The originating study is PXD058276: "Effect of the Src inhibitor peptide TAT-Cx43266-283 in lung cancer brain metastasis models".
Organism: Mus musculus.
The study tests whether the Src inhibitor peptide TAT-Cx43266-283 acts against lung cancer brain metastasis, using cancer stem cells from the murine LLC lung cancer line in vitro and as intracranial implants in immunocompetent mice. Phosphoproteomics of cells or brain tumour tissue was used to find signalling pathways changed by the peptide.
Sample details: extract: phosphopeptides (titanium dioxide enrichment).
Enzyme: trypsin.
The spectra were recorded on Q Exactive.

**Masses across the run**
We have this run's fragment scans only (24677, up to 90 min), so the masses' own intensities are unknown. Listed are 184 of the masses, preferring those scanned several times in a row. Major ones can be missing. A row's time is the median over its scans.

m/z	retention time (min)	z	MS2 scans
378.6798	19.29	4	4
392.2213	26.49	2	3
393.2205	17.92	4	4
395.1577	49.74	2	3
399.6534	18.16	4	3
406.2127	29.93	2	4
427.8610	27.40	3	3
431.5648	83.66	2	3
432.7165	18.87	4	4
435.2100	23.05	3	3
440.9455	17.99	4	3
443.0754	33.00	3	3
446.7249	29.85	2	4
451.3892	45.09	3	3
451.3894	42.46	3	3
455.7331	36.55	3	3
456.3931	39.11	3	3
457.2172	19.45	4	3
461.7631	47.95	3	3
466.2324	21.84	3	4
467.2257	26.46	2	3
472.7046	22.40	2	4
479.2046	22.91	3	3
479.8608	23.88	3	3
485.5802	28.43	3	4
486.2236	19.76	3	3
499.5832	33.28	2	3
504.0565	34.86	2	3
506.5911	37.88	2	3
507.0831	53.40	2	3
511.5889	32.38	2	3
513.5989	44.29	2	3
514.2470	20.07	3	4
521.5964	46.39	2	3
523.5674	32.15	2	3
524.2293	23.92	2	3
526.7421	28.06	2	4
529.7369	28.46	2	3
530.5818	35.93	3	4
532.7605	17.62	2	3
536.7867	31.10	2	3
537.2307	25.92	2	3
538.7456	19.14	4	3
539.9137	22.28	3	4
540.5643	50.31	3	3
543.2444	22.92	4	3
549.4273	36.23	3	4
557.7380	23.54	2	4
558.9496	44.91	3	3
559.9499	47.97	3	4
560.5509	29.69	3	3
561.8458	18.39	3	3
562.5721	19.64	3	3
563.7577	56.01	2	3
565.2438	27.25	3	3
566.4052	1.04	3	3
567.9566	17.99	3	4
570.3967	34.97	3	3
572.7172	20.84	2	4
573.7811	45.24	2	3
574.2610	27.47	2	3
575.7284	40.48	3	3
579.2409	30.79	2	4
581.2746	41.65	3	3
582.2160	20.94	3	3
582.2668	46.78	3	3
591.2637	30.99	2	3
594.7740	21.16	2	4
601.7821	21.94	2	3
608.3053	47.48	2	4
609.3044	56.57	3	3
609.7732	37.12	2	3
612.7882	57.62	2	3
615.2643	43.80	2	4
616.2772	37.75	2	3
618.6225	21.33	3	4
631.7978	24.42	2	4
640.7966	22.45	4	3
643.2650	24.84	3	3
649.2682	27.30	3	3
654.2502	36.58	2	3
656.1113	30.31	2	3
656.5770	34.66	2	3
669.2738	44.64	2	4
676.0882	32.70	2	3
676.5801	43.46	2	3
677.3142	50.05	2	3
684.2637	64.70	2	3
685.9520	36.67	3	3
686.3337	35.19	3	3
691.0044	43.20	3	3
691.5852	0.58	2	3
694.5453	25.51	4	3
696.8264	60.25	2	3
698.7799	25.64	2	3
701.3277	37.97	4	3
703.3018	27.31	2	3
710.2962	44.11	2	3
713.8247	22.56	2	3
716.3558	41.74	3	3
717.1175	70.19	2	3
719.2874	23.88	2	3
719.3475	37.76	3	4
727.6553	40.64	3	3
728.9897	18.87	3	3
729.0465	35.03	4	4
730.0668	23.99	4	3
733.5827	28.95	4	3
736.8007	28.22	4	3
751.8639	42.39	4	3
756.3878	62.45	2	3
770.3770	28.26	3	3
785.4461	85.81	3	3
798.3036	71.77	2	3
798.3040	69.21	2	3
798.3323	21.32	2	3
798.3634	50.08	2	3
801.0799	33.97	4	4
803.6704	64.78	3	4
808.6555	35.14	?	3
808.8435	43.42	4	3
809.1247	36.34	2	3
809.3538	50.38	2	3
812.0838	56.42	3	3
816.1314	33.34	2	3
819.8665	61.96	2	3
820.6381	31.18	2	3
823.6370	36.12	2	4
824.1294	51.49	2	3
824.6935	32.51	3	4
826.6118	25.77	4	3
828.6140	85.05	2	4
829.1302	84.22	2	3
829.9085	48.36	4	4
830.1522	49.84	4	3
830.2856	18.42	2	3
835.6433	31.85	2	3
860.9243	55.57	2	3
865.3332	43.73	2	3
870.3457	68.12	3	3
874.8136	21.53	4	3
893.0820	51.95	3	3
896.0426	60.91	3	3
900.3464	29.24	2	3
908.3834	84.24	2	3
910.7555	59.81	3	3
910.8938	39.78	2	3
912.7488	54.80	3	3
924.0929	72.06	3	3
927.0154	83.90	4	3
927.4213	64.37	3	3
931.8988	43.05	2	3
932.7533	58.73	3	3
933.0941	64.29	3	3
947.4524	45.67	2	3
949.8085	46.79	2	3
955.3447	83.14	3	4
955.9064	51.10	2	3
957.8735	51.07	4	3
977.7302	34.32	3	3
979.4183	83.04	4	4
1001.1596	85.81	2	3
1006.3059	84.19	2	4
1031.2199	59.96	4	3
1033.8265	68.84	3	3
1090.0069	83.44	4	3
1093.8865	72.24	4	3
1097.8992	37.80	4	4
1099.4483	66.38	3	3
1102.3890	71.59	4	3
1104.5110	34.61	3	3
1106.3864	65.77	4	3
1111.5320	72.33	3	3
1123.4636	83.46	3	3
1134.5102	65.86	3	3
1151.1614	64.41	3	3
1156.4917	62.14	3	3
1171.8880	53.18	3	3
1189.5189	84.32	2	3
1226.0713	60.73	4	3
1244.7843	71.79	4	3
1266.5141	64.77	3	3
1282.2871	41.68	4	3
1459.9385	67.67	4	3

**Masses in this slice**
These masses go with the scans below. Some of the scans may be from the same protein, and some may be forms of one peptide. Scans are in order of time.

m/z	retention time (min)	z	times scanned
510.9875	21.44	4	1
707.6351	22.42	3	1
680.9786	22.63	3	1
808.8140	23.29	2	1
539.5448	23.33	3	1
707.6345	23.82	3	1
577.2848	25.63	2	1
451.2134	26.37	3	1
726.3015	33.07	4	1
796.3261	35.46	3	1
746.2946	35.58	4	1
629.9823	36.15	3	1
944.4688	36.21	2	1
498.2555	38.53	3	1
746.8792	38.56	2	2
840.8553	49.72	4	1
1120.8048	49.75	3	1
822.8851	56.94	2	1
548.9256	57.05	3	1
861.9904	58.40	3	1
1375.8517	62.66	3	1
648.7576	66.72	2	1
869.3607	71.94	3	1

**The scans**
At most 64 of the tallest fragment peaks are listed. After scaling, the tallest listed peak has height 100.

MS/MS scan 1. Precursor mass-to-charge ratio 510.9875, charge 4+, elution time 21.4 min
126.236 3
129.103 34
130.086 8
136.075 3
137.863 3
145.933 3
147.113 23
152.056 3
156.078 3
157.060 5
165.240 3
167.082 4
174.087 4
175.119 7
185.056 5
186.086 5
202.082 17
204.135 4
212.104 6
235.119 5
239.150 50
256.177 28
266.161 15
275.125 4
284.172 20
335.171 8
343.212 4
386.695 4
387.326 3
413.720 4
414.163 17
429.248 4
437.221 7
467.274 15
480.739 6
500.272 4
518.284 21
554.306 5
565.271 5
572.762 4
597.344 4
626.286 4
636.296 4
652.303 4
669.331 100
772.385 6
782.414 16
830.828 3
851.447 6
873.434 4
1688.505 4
Proposed sequence: VRPNSDLSNSTGQS[Phospho]PHHK
Probability correct: 99%
Marked peaks:
mz,ion
669.33,b6
239.15,b2-17
129.10,y1-18
256.18,b2
147.11,y1
518.28,y4
284.17,y2
202.08,int. NS
414.16,int. PNSD
782.41,b7
266.16,y2-18
467.27,b4
130.09,y1-17
335.17,b6(2+)
437.22,y8-98(2+)
772.39,y7-98
212.10,int. PN
480.74,y9-98(2+)
851.45,b8-18
554.31,b5
186.09,int. GQ
235.12,int. PH
873.43,y8-98
275.13,int. HH
500.27,y4-18
174.09,int. NS-28
652.30,b6-17
386.70,y7-98(2+)

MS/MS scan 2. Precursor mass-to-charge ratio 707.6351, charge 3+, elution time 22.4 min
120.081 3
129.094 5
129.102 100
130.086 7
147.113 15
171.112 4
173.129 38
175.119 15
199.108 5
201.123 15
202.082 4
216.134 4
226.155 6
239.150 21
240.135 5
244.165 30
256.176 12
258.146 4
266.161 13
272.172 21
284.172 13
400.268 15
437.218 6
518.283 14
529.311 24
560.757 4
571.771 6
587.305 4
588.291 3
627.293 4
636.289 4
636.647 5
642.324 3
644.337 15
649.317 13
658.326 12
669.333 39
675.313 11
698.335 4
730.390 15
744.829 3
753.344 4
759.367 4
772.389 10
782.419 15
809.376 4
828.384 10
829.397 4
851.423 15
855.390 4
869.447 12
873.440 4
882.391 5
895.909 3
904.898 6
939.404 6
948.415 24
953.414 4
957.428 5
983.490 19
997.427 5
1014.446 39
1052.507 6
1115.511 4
Compared with scan 1, the neutral mass is about 79.96 Da heavier. The peaks in common include that scan's b2, b6, b7, y1, y2 and y4.
Proposed sequence: VRPNSDLSNS[Phospho]TGQS[Phospho]PHHK
Probability correct: 90%
Not ruled out: VRPNSDLSNST[Phospho]GQS[Phospho]PHHK [5%]
Marked peaks under the best match:
mz,ion
129.10,y1-18
669.33,b6
239.15,b2-17
983.49,b9
782.42,b7
147.11,y1
518.28,y4
266.16,y2-18
284.17,y2
256.18,b2
869.45,b8
772.39,y7-98
130.09,y1-17
1052.51,b10-98
437.22,y8-98(2+)
587.31,y5-98
120.08,b2-17(2+)

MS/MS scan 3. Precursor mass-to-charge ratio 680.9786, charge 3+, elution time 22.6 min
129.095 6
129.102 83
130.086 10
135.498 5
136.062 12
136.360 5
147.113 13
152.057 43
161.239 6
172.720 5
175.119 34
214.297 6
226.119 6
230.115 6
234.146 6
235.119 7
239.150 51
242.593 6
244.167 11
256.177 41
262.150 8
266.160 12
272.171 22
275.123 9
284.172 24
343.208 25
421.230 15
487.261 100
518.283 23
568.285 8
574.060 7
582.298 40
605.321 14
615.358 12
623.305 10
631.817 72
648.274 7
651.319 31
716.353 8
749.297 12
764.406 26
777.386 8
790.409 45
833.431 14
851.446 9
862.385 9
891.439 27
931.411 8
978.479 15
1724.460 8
The same neutral mass as scan 1, in a different charge state. A modification may sit on another residue here, which would move the fragments between the two sites. Recurring here: scan 1's b2, y1, y2 and y4.
Proposed sequence: VRPNS[Phospho]DLSNSTGQSPHHK
Probability correct: 99%
Marked peaks:
mz,ion
129.10,y1-18
239.15,b2-17
256.18,b2
651.32,b6-98
891.44,y8
764.41,b7-98
284.17,y2
518.28,y4
978.48,y9
421.23,y3
605.32,y5
147.11,y1
749.30,b6
266.16,y2-18
130.09,y1-17
862.39,b7
931.41,b8-18
716.35,y6-17

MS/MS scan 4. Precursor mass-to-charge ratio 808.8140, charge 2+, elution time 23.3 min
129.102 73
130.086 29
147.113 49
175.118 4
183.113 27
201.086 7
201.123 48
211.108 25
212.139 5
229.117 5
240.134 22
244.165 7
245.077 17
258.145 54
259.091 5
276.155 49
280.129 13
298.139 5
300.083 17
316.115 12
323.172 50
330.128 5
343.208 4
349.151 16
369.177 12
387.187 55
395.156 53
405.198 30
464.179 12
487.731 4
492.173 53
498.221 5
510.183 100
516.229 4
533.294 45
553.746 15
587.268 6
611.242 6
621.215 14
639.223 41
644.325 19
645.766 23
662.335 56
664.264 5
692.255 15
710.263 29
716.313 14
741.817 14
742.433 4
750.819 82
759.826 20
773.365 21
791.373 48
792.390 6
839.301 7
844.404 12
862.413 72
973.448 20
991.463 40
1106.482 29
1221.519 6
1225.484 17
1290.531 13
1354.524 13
Proposed sequence: EVS[Phospho]DDEAEEKEEK
Probability correct: 99%
Marked peaks:
mz,ion
129.10,y1-18
862.41,y7
662.34,y5
387.19,y3-18
258.15,y2-18
276.16,y2
147.11,y1
791.37,y6
201.12,a2
533.29,y4
991.46,y8
405.20,y3
1106.48,y9
130.09,y1-17
211.11,b2-18
645.77,y11-98(2+)
773.37,y6-18
973.45,y8-18
759.83,prec-98(2+)
644.33,y5-18
245.08,int. DE
553.75,y9(2+)
1290.53,y11-98
844.40,y7-18
316.12,int. DEA
201.09,int. EA
1221.52,y10
298.14,b3-98
259.09,int. EE
330.13,int. EAE
229.12,b2
516.23,int. EEKE

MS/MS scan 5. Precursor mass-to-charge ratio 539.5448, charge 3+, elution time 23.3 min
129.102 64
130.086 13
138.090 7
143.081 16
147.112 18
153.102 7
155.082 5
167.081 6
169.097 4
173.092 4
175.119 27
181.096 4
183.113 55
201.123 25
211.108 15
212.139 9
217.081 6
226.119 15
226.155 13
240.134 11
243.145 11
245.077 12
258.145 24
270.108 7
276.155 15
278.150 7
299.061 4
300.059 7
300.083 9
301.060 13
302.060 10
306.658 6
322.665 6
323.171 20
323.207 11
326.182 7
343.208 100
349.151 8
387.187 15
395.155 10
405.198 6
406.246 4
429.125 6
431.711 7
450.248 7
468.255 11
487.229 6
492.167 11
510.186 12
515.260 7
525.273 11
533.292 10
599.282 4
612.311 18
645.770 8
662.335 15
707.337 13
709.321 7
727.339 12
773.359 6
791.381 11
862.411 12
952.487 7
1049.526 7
The same neutral mass as scan 4, in a different charge state and at about the same time. Recurring here: that scan's y1, y2, y3, y4, y5, y6 and y7.
Proposed sequence: EVS[Phospho]DDEAEEKEEK
Probability correct: 99%
Marked peaks:
mz,ion
129.10,y1-18
201.12,a2
258.15,y2-18
147.11,y1
211.11,b2-18
387.19,y3-18
662.34,y5
276.16,y2
130.09,y1-17
862.41,y7
791.38,y6
533.29,y4
645.77,y11-98(2+)
431.71,y7(2+)
487.23,y8-18(2+)
405.20,y3
322.67,y5-18(2+)

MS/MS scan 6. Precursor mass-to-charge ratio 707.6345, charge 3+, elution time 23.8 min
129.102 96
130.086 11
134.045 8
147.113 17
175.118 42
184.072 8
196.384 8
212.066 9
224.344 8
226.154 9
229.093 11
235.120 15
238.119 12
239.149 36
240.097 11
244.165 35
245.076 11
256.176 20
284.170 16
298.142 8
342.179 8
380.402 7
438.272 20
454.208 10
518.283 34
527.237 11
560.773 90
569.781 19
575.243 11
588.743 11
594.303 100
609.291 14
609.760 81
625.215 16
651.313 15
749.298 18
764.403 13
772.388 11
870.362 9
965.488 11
Same precursor as scan 2. A modification may sit on another residue here, which would move the fragments between the two sites. The peaks in common include scan 2's b2, y1, y2 and y4.
Proposed sequence: VRPNS[Phospho]DLSNSTGQS[Phospho]PHHK
Probability correct: 90%
Marked peaks:
mz,ion
129.10,y1-18
239.15,b2-17
518.28,y4
256.18,b2
749.30,b6
147.11,y1
284.17,y2
651.31,b6-98
764.40,b7-98
772.39,y7-98
130.09,y1-17
870.36,y7

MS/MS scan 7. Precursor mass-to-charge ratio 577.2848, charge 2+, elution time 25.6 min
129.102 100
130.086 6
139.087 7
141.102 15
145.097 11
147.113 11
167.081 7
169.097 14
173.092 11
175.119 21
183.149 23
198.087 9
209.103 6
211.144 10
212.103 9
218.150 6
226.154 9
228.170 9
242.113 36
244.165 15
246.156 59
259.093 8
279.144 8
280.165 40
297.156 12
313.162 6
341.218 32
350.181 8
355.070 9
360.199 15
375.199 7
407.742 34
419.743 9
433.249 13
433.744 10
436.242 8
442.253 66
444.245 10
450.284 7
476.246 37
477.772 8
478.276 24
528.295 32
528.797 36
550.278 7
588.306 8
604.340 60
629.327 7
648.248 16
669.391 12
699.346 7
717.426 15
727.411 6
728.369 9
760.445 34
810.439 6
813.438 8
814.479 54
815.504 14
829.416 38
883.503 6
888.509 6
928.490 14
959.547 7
Proposed sequence: TAS[Phospho]PLKTEAR
Probability correct: 99%
Marked peaks:
mz,ion
442.25,y8-98(2+)
604.34,y5
246.16,y2
814.48,y7
476.25,y4
242.11,b3-98
528.80,prec-98(2+) 13C
407.74,y7(2+)
528.30,prec-98(2+)
175.12,y1
717.43,y6
173.09,b2
145.10,a2
477.77,y9-98(2+)
375.20,y3
883.50,y8-98
810.44,b8-98

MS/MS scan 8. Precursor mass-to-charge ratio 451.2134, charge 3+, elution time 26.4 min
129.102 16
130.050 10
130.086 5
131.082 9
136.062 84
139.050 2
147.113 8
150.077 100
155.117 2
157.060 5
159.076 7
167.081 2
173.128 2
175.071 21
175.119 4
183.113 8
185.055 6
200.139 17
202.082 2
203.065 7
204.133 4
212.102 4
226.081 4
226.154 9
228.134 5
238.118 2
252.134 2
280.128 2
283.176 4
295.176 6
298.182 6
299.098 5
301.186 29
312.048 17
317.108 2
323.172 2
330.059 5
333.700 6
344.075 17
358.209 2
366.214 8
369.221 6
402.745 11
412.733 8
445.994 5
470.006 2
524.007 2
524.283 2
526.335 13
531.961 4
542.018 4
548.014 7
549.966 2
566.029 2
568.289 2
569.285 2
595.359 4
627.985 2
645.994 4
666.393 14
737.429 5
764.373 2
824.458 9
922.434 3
Proposed sequence: DSNLSAAS[Phospho]PKPGK
Probability correct: 99%
Marked peaks:
mz,ion
301.19,y3
175.07,a2
129.10,y1-18
666.39,y7-98
526.34,y5
824.46,y9-98
412.73,y9-98(2+)
147.11,y1
203.07,b2
369.22,y8-98(2+)
333.70,y7-98(2+)
298.18,y6-98(2+)
185.06,b2-18
130.09,y1-17
737.43,y8-98
299.10,b3-18
204.13,y2
283.18,y3-18
595.36,y6-98
922.43,y9
764.37,y7
317.11,b3

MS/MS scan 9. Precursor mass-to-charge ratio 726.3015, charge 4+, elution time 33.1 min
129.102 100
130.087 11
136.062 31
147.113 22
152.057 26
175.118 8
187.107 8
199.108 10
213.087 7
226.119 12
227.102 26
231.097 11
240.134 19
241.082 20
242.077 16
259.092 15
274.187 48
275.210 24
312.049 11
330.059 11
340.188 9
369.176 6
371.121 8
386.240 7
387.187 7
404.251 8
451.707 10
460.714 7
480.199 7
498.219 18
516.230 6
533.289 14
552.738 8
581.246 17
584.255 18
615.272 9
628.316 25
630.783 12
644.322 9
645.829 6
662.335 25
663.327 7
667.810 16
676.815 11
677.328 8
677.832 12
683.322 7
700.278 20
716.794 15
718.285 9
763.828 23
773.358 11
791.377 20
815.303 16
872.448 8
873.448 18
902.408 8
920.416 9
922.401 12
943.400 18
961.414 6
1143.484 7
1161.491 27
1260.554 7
Proposed sequence: EEKESDDKPEIEDVGS[Phospho]DEEEEEKK
Probability correct: 99%
Marked peaks:
mz,ion
129.10,y1-18
1161.49,y10-98
227.10,int. PE
662.34,y5
275.21,y2
763.83,b13-18(2+)
147.11,y1
791.38,y6
700.28,b6-18
241.08,b2-18
498.22,b4-18
584.26,int. PEIED
943.40,b8-18
581.25,y10-98(2+)
815.30,b7-18
259.09,b2
533.29,y4
922.40,y16-98(2+)
630.78,y11-98(2+)
130.09,y1-17
231.10,a2
199.11,int. PE-28
451.71,y7-18(2+)
920.42,y7
340.19,int. PEI
644.32,y5-18
718.29,b6
404.25,y3
552.74,y9-98(2+)
902.41,y7-18
387.19,b3
460.71,y7(2+)
386.24,y3-18
1260.55,y11-98
683.32,int. PEIEDV
369.18,b3-18
961.41,b8
516.23,b4

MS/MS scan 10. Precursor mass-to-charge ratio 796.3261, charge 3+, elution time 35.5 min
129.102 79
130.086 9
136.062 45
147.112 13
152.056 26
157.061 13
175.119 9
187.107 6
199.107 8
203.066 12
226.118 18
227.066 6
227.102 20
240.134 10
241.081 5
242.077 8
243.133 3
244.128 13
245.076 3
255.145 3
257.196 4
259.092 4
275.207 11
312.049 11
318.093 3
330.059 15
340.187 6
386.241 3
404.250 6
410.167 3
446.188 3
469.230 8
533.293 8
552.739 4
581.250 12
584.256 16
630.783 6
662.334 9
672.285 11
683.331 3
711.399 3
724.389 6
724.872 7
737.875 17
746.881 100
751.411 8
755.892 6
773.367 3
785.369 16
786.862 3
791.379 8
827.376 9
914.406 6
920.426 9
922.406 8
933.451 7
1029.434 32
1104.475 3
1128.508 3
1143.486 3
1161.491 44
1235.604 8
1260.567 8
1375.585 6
Compared with scan 9, the neutral mass is about 515.22 Da lighter. Shared peaks include scan 9's y1, y2, y3, y4, y5, y6 and y7. Shifted by that mass: scan 9's b6 to 203.07 (b2 here), b8 to 446.19 (b4 here).
Proposed sequence: SDDKPEIEDVGS[Phospho]DEEEEEKK
Probability correct: 99%
Marked peaks:
mz,ion
129.10,y1-18
1161.49,y10-98
1029.43,b9
584.26,b11-18(2+)
785.37,b7
147.11,y1
581.25,y10-98(2+)
203.07,b2
672.29,b6
275.21,y2
662.33,y5
920.43,y7
130.09,y1-17
791.38,y6
533.29,y4
922.41,y16-98(2+)
1260.57,y11-98
469.23,int. PEIE
1375.59,y12-98
340.19,int. PEI
404.25,y3
630.78,y11-98(2+)
914.41,b8
552.74,y9-98(2+)
257.20,y2-18
318.09,b3
1128.51,b10
773.37,y6-18
446.19,b4
1104.48,y9-98
386.24,y3-18

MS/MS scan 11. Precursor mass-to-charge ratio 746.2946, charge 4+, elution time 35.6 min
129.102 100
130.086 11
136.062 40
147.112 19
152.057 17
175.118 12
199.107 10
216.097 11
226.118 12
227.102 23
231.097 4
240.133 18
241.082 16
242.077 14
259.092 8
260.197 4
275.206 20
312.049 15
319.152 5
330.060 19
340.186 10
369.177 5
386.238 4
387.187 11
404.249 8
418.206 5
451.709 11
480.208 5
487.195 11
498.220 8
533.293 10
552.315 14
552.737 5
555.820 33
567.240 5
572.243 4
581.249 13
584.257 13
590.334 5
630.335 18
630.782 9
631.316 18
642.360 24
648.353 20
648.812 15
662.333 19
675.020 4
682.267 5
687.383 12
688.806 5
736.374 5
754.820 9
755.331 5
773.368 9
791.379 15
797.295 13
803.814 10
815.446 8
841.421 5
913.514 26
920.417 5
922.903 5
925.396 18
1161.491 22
Against scan 9, the neutral mass is about 79.97 Da heavier. The peaks in common include that scan's b3, y1, y2, y3, y4, y5, y6 and y7.
Proposed sequence: EEKES[Phospho]DDKPEIEDVGS[Phospho]DEEEEEKK
Probability correct: 99%
Marked peaks:
mz,ion
129.10,y1-18
1161.49,y10-98
275.21,y2
662.33,y5
147.11,y1
241.08,b2-18
791.38,y6
584.26,int. PEIED
581.25,y10-98(2+)
451.71,y7-18(2+)
387.19,b3
130.09,y1-17
803.81,b13-18(2+)
340.19,int. PEI
533.29,y4
630.78,y11-98(2+)
773.37,y6-18
498.22,b4-18
259.09,b2
404.25,y3
682.27,b11-17(2+)
920.42,y7
369.18,b3-18
552.74,y9-98(2+)
231.10,a2
386.24,y3-18

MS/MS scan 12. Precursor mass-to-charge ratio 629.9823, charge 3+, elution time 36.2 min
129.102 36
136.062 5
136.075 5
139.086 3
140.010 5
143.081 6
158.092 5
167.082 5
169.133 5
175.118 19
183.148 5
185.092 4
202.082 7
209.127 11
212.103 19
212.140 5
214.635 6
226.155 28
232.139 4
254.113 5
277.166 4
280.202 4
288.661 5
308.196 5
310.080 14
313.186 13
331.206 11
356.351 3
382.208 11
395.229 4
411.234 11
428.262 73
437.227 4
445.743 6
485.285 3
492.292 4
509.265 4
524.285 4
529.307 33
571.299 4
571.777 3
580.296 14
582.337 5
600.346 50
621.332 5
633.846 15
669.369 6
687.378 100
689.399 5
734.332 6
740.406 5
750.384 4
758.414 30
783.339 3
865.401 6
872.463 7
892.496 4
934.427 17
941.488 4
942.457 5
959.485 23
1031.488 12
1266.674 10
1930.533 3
Proposed sequence: AAS[Phospho]PSKPPISNASATPVGR
Probability correct: 98%
Marked peaks:
mz,ion
687.38,y7
428.26,y4
600.35,y6
529.31,y5
758.41,y8
226.16,int. KP
959.49,y10
212.10,b3-98
175.12,y1
633.85,y13(2+)
310.08,b3
313.19,int. PSK
411.23,y4-17
331.21,y3
1266.67,y13
202.08,int. SN
872.46,y9
143.08,b2
669.37,y7-18
214.64,y4(2+)
621.33,b7-98
158.09,y1-17
167.08,int. PS-18
740.41,y8-18
582.34,y6-18
308.20,int. PPI
942.46,y10-17
524.29,b6-98
941.49,y10-18
185.09,int. PS
395.23,int. PPIS
232.14,y2

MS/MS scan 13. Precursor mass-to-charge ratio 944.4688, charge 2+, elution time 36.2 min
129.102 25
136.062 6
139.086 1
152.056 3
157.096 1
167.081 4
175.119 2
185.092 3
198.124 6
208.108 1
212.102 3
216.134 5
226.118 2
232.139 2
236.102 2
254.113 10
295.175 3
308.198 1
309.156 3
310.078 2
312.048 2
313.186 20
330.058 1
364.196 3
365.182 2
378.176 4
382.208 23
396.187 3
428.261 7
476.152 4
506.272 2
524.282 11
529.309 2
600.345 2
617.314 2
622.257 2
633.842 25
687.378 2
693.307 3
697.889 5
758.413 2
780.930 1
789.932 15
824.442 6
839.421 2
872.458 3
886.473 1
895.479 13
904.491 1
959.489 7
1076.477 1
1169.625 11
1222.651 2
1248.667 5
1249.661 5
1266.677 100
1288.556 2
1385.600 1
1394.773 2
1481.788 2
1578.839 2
The same neutral mass as scan 12, in a different charge state and at about the same time. Shared peaks include scan 12's y5, y6, y7, y8, y9, y10, y13 and y13(2+).
Proposed sequence: AAS[Phospho]PSKPPISNASATPVGR
Probability correct: 99%
Marked peaks:
mz,ion
1266.68,y13
129.10,int. VG-28
633.84,y13(2+)
313.19,int. PSK
789.93,y16(2+)
895.48,prec-98(2+)
524.28,b6-98
1169.63,y12
428.26,y4
959.49,y10
198.12,int. SK-18
824.44,y17-98(2+)
697.89,y14(2+)
1249.66,y13-17
216.13,int. SK
1248.67,y13-18
476.15,b5-18
167.08,int. PS-18
212.10,b3-98
872.46,y9
309.16,b4-98
185.09,int. PS
396.19,b5-98
295.18,int. PSK-18
687.38,y7
529.31,y5
622.26,b6
175.12,y1
758.41,y8
1394.77,y14
232.14,y2
600.35,y6
310.08,b3
157.10,int. VG
308.20,int. PPI
780.93,y16-18(2+)

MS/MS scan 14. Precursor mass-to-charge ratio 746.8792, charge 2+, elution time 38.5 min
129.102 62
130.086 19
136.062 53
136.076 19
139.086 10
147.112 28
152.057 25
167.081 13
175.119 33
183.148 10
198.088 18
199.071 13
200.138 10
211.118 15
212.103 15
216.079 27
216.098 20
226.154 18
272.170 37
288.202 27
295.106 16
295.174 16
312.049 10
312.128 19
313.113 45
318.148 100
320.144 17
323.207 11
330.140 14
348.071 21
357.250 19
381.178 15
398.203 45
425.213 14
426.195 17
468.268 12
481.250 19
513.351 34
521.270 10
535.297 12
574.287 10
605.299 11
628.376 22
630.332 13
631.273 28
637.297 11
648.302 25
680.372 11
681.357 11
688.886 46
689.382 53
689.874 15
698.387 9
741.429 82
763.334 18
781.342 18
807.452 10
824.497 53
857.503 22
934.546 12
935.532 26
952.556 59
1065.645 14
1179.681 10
Proposed sequence: QSNIQT[Phospho]LDRPIK
Probability correct: 99%
Marked peaks:
mz,ion
129.10,y1-18
952.56,y8-98
824.50,y7-98
313.11,b3-17
513.35,y4
147.11,y1
628.38,y5
216.10,b2
312.13,b3-18
130.09,y1-17
357.25,y3
198.09,b2-18
426.20,b4-17
330.14,b3
1065.65,y9-98
425.21,b4-18
199.07,b2-17
630.33,y10-18(2+)
1179.68,y10-98

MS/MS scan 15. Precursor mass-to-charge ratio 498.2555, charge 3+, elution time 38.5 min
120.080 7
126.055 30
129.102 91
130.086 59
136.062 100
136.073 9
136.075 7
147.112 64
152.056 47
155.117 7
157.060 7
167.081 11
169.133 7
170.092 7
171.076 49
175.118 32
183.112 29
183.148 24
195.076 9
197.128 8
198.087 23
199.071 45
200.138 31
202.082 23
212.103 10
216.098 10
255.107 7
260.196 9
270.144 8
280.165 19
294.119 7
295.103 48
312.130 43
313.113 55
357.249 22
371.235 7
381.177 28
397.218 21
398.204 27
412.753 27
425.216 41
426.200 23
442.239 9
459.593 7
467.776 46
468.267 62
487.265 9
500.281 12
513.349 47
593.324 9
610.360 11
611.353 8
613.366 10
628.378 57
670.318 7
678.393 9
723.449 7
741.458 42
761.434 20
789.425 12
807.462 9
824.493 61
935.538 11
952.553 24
Same neutral mass as scan 14, in a different charge state and at about the same time. The peaks in common include scan 14's b2, y1, y3, y4 and y5.
Proposed sequence: QSNIQT[Phospho]LDRPIK
Probability correct: 99%
Marked peaks:
mz,ion
129.10,y1-18
147.11,y1
824.49,y7-98
130.09,y1-17
628.38,y5
313.11,b3-17
295.10,int. T[Phospho]L
513.35,y4
199.07,b2-17
312.13,b3-18
741.46,y6
425.22,b4-18
412.75,y7-98(2+)
952.55,y8-98
198.09,b2-18
202.08,int. SN
426.20,b4-17
357.25,y3
610.36,y5-18
216.10,b2
260.20,y2
611.35,y5-17
371.24,y6(2+)
723.45,y6-18

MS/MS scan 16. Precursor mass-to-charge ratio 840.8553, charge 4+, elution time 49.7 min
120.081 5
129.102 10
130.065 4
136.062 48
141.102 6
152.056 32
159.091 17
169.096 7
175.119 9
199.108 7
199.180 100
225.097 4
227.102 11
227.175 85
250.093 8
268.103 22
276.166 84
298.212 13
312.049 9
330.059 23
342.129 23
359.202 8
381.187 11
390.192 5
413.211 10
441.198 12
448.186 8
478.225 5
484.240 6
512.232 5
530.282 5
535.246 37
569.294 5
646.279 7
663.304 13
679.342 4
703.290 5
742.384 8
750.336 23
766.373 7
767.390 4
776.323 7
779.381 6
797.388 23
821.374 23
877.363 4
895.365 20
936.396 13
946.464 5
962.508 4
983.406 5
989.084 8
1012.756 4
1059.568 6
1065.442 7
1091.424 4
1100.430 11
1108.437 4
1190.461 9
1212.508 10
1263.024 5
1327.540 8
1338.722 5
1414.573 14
Proposed sequence: LLAPEDVKQS[Phospho]PDEFC[Carbamidomethyl]HSDFEDASQGSDTR
Probability correct: 99%
Marked peaks:
mz,ion
199.18,a2
227.18,b2
276.17,y2
535.25,y5
821.37,y8
750.34,y7
342.13,int. PED
1414.57,y13
298.21,b3
663.30,y6
936.40,y9
441.20,int. PEDV
227.10,int. PE
1100.43,y19(2+)
1212.51,y11
175.12,y1
1327.54,y12
646.28,y6-17
169.10,int. AP
1065.44,y10
199.11,int. PE-28
776.32,y14(2+)
141.10,int. AP-28
120.08,imm. F
478.23,y4
569.29,int. PEDVK
1263.02,y22-98(2+)
1091.42,y19-18(2+)
225.10,int. HS

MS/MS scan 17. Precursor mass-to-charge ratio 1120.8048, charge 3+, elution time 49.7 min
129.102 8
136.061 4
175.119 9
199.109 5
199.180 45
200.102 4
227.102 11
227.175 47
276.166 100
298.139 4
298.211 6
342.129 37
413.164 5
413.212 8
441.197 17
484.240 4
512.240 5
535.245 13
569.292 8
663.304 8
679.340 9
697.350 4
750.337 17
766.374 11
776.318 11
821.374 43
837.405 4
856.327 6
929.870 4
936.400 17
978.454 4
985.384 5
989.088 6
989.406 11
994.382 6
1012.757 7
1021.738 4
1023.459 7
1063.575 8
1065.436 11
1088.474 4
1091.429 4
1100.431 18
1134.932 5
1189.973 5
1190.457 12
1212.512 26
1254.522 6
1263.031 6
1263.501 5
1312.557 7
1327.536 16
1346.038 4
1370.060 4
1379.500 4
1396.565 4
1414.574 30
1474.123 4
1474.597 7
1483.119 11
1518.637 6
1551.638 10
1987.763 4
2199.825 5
The same neutral mass as scan 16, in a different charge state and at about the same time. The peaks in common include that scan's y8, y9, y10, y11, y12, y13, y14(2+) and y19(2+).
Proposed sequence: LLAPEDVKQS[Phospho]PDEFC[Carbamidomethyl]HSDFEDASQGSDTR
Probability correct: 99%
Marked peaks:
mz,ion
276.17,y2
227.18,b2
199.18,a2
821.37,y8
342.13,int. PED
1414.57,y13
1212.51,y11
1100.43,y19(2+)
936.40,y9
750.34,y7
441.20,int. PEDV
1327.54,y12
535.25,y5
227.10,int. PE
776.32,y14(2+)
1483.12,y26-98(2+)
1065.44,y10
1551.64,y14
175.12,y1
1063.58,b10-98
663.30,y6
569.29,int. PEDVK
1312.56,y23-98(2+)
994.38,y17(2+)
856.33,y15(2+)
1518.64,y27-98(2+)
298.21,b3
413.16,int. APED
199.11,int. PE-28
1134.93,y20-98(2+)
985.38,y17-18(2+)
1021.74,y26(3+)
929.87,y16(2+)
1091.43,y19-18(2+)
1370.06,y24-98(2+)
697.35,int. PEDVKQ
1396.57,y13-18
298.14,int. APE
1987.76,y17

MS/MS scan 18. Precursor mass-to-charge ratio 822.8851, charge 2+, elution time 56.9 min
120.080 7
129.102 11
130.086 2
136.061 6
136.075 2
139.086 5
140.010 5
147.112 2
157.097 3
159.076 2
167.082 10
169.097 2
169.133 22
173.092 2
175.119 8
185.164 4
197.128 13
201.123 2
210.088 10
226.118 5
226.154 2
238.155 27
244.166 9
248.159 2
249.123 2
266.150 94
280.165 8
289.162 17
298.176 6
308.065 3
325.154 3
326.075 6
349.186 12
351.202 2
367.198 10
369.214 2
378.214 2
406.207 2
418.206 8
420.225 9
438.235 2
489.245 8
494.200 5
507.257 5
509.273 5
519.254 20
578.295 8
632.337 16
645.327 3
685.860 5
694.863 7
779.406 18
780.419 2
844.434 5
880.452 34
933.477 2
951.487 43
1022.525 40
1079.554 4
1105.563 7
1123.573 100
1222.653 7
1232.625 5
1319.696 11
Proposed sequence: ASS[Phospho]PVTAATFITENR
Probability correct: 99%
Marked peaks:
mz,ion
1123.57,y10
951.49,y8
1022.53,y9
880.45,y7
169.13,int. PV-28
519.25,y4
779.41,y6
289.16,y2
632.34,y5
197.13,int. PV
1319.70,y12
418.21,y3
175.12,y1
280.17,int. PVT-18
1222.65,y11
1105.56,y10-18
694.86,y13-98(2+)
120.08,imm. F
326.08,b3
298.18,int. PVT
325.15,b4-98
308.07,b3-18
159.08,b2
201.12,int. VT
173.09,int. TA
933.48,y8-18
249.12,int. TF
369.21,int. PVTA

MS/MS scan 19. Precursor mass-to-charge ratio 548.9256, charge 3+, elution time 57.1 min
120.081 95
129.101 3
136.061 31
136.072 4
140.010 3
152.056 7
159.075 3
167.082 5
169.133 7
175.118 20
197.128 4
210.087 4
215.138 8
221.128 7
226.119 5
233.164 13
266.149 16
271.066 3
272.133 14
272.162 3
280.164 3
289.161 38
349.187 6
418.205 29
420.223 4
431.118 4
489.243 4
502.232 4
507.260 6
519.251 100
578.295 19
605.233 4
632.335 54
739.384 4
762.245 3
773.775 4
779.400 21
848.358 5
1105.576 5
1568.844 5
The same neutral mass as scan 18, at another charge and at about the same time. Recurring here: that scan's b2, y1, y2, y3, y4, y5 and y6.
Proposed sequence: ASS[Phospho]PVTAATFITENR
Probability correct: 80%
Not ruled out: ASSPVT[Phospho]AATFITENR [15%]
Marked peaks under the best match:
mz,ion
519.25,y4
120.08,imm. F
632.34,y5
289.16,y2
418.21,y3
779.40,y6
175.12,y1
272.13,y2-17
215.14,int. IT
169.13,int. PV-28
848.36,b9-18
197.13,int. PV
502.23,y4-17
605.23,b6-18
159.08,b2
272.16,int. VTA

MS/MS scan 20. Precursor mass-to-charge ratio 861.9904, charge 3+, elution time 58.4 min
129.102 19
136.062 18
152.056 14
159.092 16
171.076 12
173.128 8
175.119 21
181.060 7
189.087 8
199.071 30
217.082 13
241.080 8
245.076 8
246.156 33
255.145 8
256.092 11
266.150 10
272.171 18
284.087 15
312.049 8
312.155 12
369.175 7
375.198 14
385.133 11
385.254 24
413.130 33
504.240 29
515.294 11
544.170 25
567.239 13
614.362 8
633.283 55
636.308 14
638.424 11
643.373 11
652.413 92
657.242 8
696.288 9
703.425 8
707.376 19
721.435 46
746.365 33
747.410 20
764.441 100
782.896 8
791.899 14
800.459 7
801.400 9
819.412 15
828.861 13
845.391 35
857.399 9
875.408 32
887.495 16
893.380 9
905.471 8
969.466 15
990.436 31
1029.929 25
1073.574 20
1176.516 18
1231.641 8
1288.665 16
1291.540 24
Proposed sequence: ESLGS[Phospho]EEES[Phospho]GKDWDELEEEAR
Probability correct: 75%
Not ruled out: ES[Phospho]LGS[Phospho]EEESGKDWDELEEEAR [15%]; ES[Phospho]LGSEEES[Phospho]GKDWDELEEEAR [10%]
Marked peaks under the best match:
mz,ion
633.28,y5
746.37,y6
246.16,y2
875.41,y7
990.44,y8
199.07,b2-18
504.24,y4
1291.54,y10
175.12,y1
1176.52,y9
159.09,imm. W
375.20,y3
217.08,b2
312.16,b3-18
857.40,y7-18
189.09,a2
369.18,b4-18

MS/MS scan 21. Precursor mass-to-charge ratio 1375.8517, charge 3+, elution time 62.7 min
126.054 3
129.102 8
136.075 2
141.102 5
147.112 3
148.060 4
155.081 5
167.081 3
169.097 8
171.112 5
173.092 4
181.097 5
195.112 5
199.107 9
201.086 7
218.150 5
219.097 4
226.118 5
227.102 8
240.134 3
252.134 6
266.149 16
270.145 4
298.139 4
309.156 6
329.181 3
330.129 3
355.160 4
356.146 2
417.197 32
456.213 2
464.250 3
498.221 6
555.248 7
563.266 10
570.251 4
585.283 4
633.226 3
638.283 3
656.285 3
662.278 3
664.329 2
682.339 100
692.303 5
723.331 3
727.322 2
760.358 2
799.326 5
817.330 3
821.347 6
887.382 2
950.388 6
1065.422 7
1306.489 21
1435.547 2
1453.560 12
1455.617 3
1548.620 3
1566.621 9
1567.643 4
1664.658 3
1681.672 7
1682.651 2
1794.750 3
Proposed sequence: unassigned

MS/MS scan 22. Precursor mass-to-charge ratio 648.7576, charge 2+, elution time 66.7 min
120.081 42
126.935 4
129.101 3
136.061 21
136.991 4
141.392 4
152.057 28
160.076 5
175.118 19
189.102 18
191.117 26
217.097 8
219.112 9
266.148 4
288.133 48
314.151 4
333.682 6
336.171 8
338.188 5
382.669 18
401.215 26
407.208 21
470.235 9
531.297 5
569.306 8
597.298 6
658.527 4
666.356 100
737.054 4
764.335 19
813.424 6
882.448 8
Proposed sequence: AFS[Phospho]FPVS[Phospho]PER
Probability correct: 99%
Marked peaks:
mz,ion
666.36,y6-98
288.13,b3-98
120.08,imm. F
191.12,a2
401.22,y3
175.12,y1
764.34,y6
382.67,y6(2+)
219.11,b2
470.24,y4-98
569.31,y5-98
813.42,y7-98
333.68,y6-98(2+)

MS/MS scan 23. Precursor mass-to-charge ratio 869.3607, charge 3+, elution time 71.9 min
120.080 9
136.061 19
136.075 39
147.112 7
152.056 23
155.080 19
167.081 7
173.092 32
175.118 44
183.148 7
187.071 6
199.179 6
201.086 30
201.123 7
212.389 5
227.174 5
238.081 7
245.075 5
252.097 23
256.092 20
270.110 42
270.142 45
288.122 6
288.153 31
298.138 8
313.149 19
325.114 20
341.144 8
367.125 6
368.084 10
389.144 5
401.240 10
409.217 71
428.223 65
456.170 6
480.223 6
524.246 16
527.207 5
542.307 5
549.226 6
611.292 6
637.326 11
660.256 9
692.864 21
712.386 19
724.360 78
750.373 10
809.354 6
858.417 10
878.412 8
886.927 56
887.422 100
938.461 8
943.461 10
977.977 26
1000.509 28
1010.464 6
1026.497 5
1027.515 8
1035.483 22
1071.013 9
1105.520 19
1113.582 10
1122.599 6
Proposed sequence: AES[Phospho]ADS[Phospho]LGSEDRDLLYSIDAYR
Probability correct: 99%
Marked peaks:
mz,ion
887.42,y7
724.36,y6
409.22,y3
886.93,y15(2+)
175.12,y1
270.11,b3-98
136.08,imm. Y
173.09,a2
201.09,b2
1000.51,y8
977.98,y17-98(2+)
1035.48,y18-98(2+)
692.86,y11(2+)
524.25,y4
637.33,y5
943.46,y16(2+)
858.42,y14(2+)
750.37,y12(2+)
1113.58,y9
368.08,b3
1071.01,y19-98(2+)
341.14,b4-98
878.41,y15-17(2+)
201.12,int. SI
456.17,b5-98
187.07,int. AD
199.18,int. LL-28
245.08,int. ED
227.17,int. LL

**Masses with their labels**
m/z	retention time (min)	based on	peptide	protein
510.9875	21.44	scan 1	VRPNSDLSNSTGQS[Phospho]PHHK	Mark3
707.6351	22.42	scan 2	VRPNSDLSNS[Phospho]TGQS[Phospho]PHHK (site uncertain)	Mark3
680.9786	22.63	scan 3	VRPNS[Phospho]DLSNSTGQSPHHK	Mark3
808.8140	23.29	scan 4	EVS[Phospho]DDEAEEKEEK	Hsp90aa1
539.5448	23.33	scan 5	EVS[Phospho]DDEAEEKEEK	Hsp90aa1
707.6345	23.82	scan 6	VRPNS[Phospho]DLSNSTGQS[Phospho]PHHK	Mark3
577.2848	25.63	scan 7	TAS[Phospho]PLKTEAR	Anln
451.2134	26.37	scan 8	DSNLSAAS[Phospho]PKPGK	Anln
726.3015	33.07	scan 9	EEKESDDKPEIEDVGS[Phospho]DEEEEEKK	Hsp90aa1
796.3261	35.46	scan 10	SDDKPEIEDVGS[Phospho]DEEEEEKK	Hsp90aa1
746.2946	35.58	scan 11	EEKES[Phospho]DDKPEIEDVGS[Phospho]DEEEEEKK	Hsp90aa1
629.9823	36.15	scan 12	AAS[Phospho]PSKPPISNASATPVGR	Anln
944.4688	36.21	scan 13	AAS[Phospho]PSKPPISNASATPVGR	Anln
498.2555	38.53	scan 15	QSNIQT[Phospho]LDRPIK	Kctd16
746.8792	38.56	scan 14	QSNIQT[Phospho]LDRPIK	Kctd16
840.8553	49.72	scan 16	LLAPEDVKQS[Phospho]PDEFC[Carbamidomethyl]HSDFEDASQGSDTR	Kctd16
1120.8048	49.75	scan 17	LLAPEDVKQS[Phospho]PDEFC[Carbamidomethyl]HSDFEDASQGSDTR	Kctd16
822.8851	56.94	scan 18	ASS[Phospho]PVTAATFITENR	Anln
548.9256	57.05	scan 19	ASS[Phospho]PVTAATFITENR (site uncertain)	Anln
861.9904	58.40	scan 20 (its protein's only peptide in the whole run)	ESLGS[Phospho]EEES[Phospho]GKDWDELEEEAR (site uncertain)	Supt16h (rests on one peptide)
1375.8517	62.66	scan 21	unlabelled	-
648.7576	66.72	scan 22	AFS[Phospho]FPVS[Phospho]PER	Dact3
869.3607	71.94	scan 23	AES[Phospho]ADS[Phospho]LGSEDRDLLYSIDAYR	Anln

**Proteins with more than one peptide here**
- Scans 4, 5, 9, 10 and 11: 3 peptides of Heat shock protein HSP 90-alpha (Hsp90aa1, P07901). These scans cover residues 229-241 and 248-271 of its 733 residues.
- Scans 7, 8, 12, 13, 18, 19 and 23: 5 peptides of Anillin (Anln, Q8K298). These scans cover residues 178-196, 291-305, 316-325, 630-642 and 651-672 of its 1121 residues.
- Scans 14, 15, 16 and 17: 2 peptides of BTB/POZ domain-containing protein KCTD16 (Kctd16, Q5DTY9). These scans cover residues 121-149 and 335-346 of its 427 residues.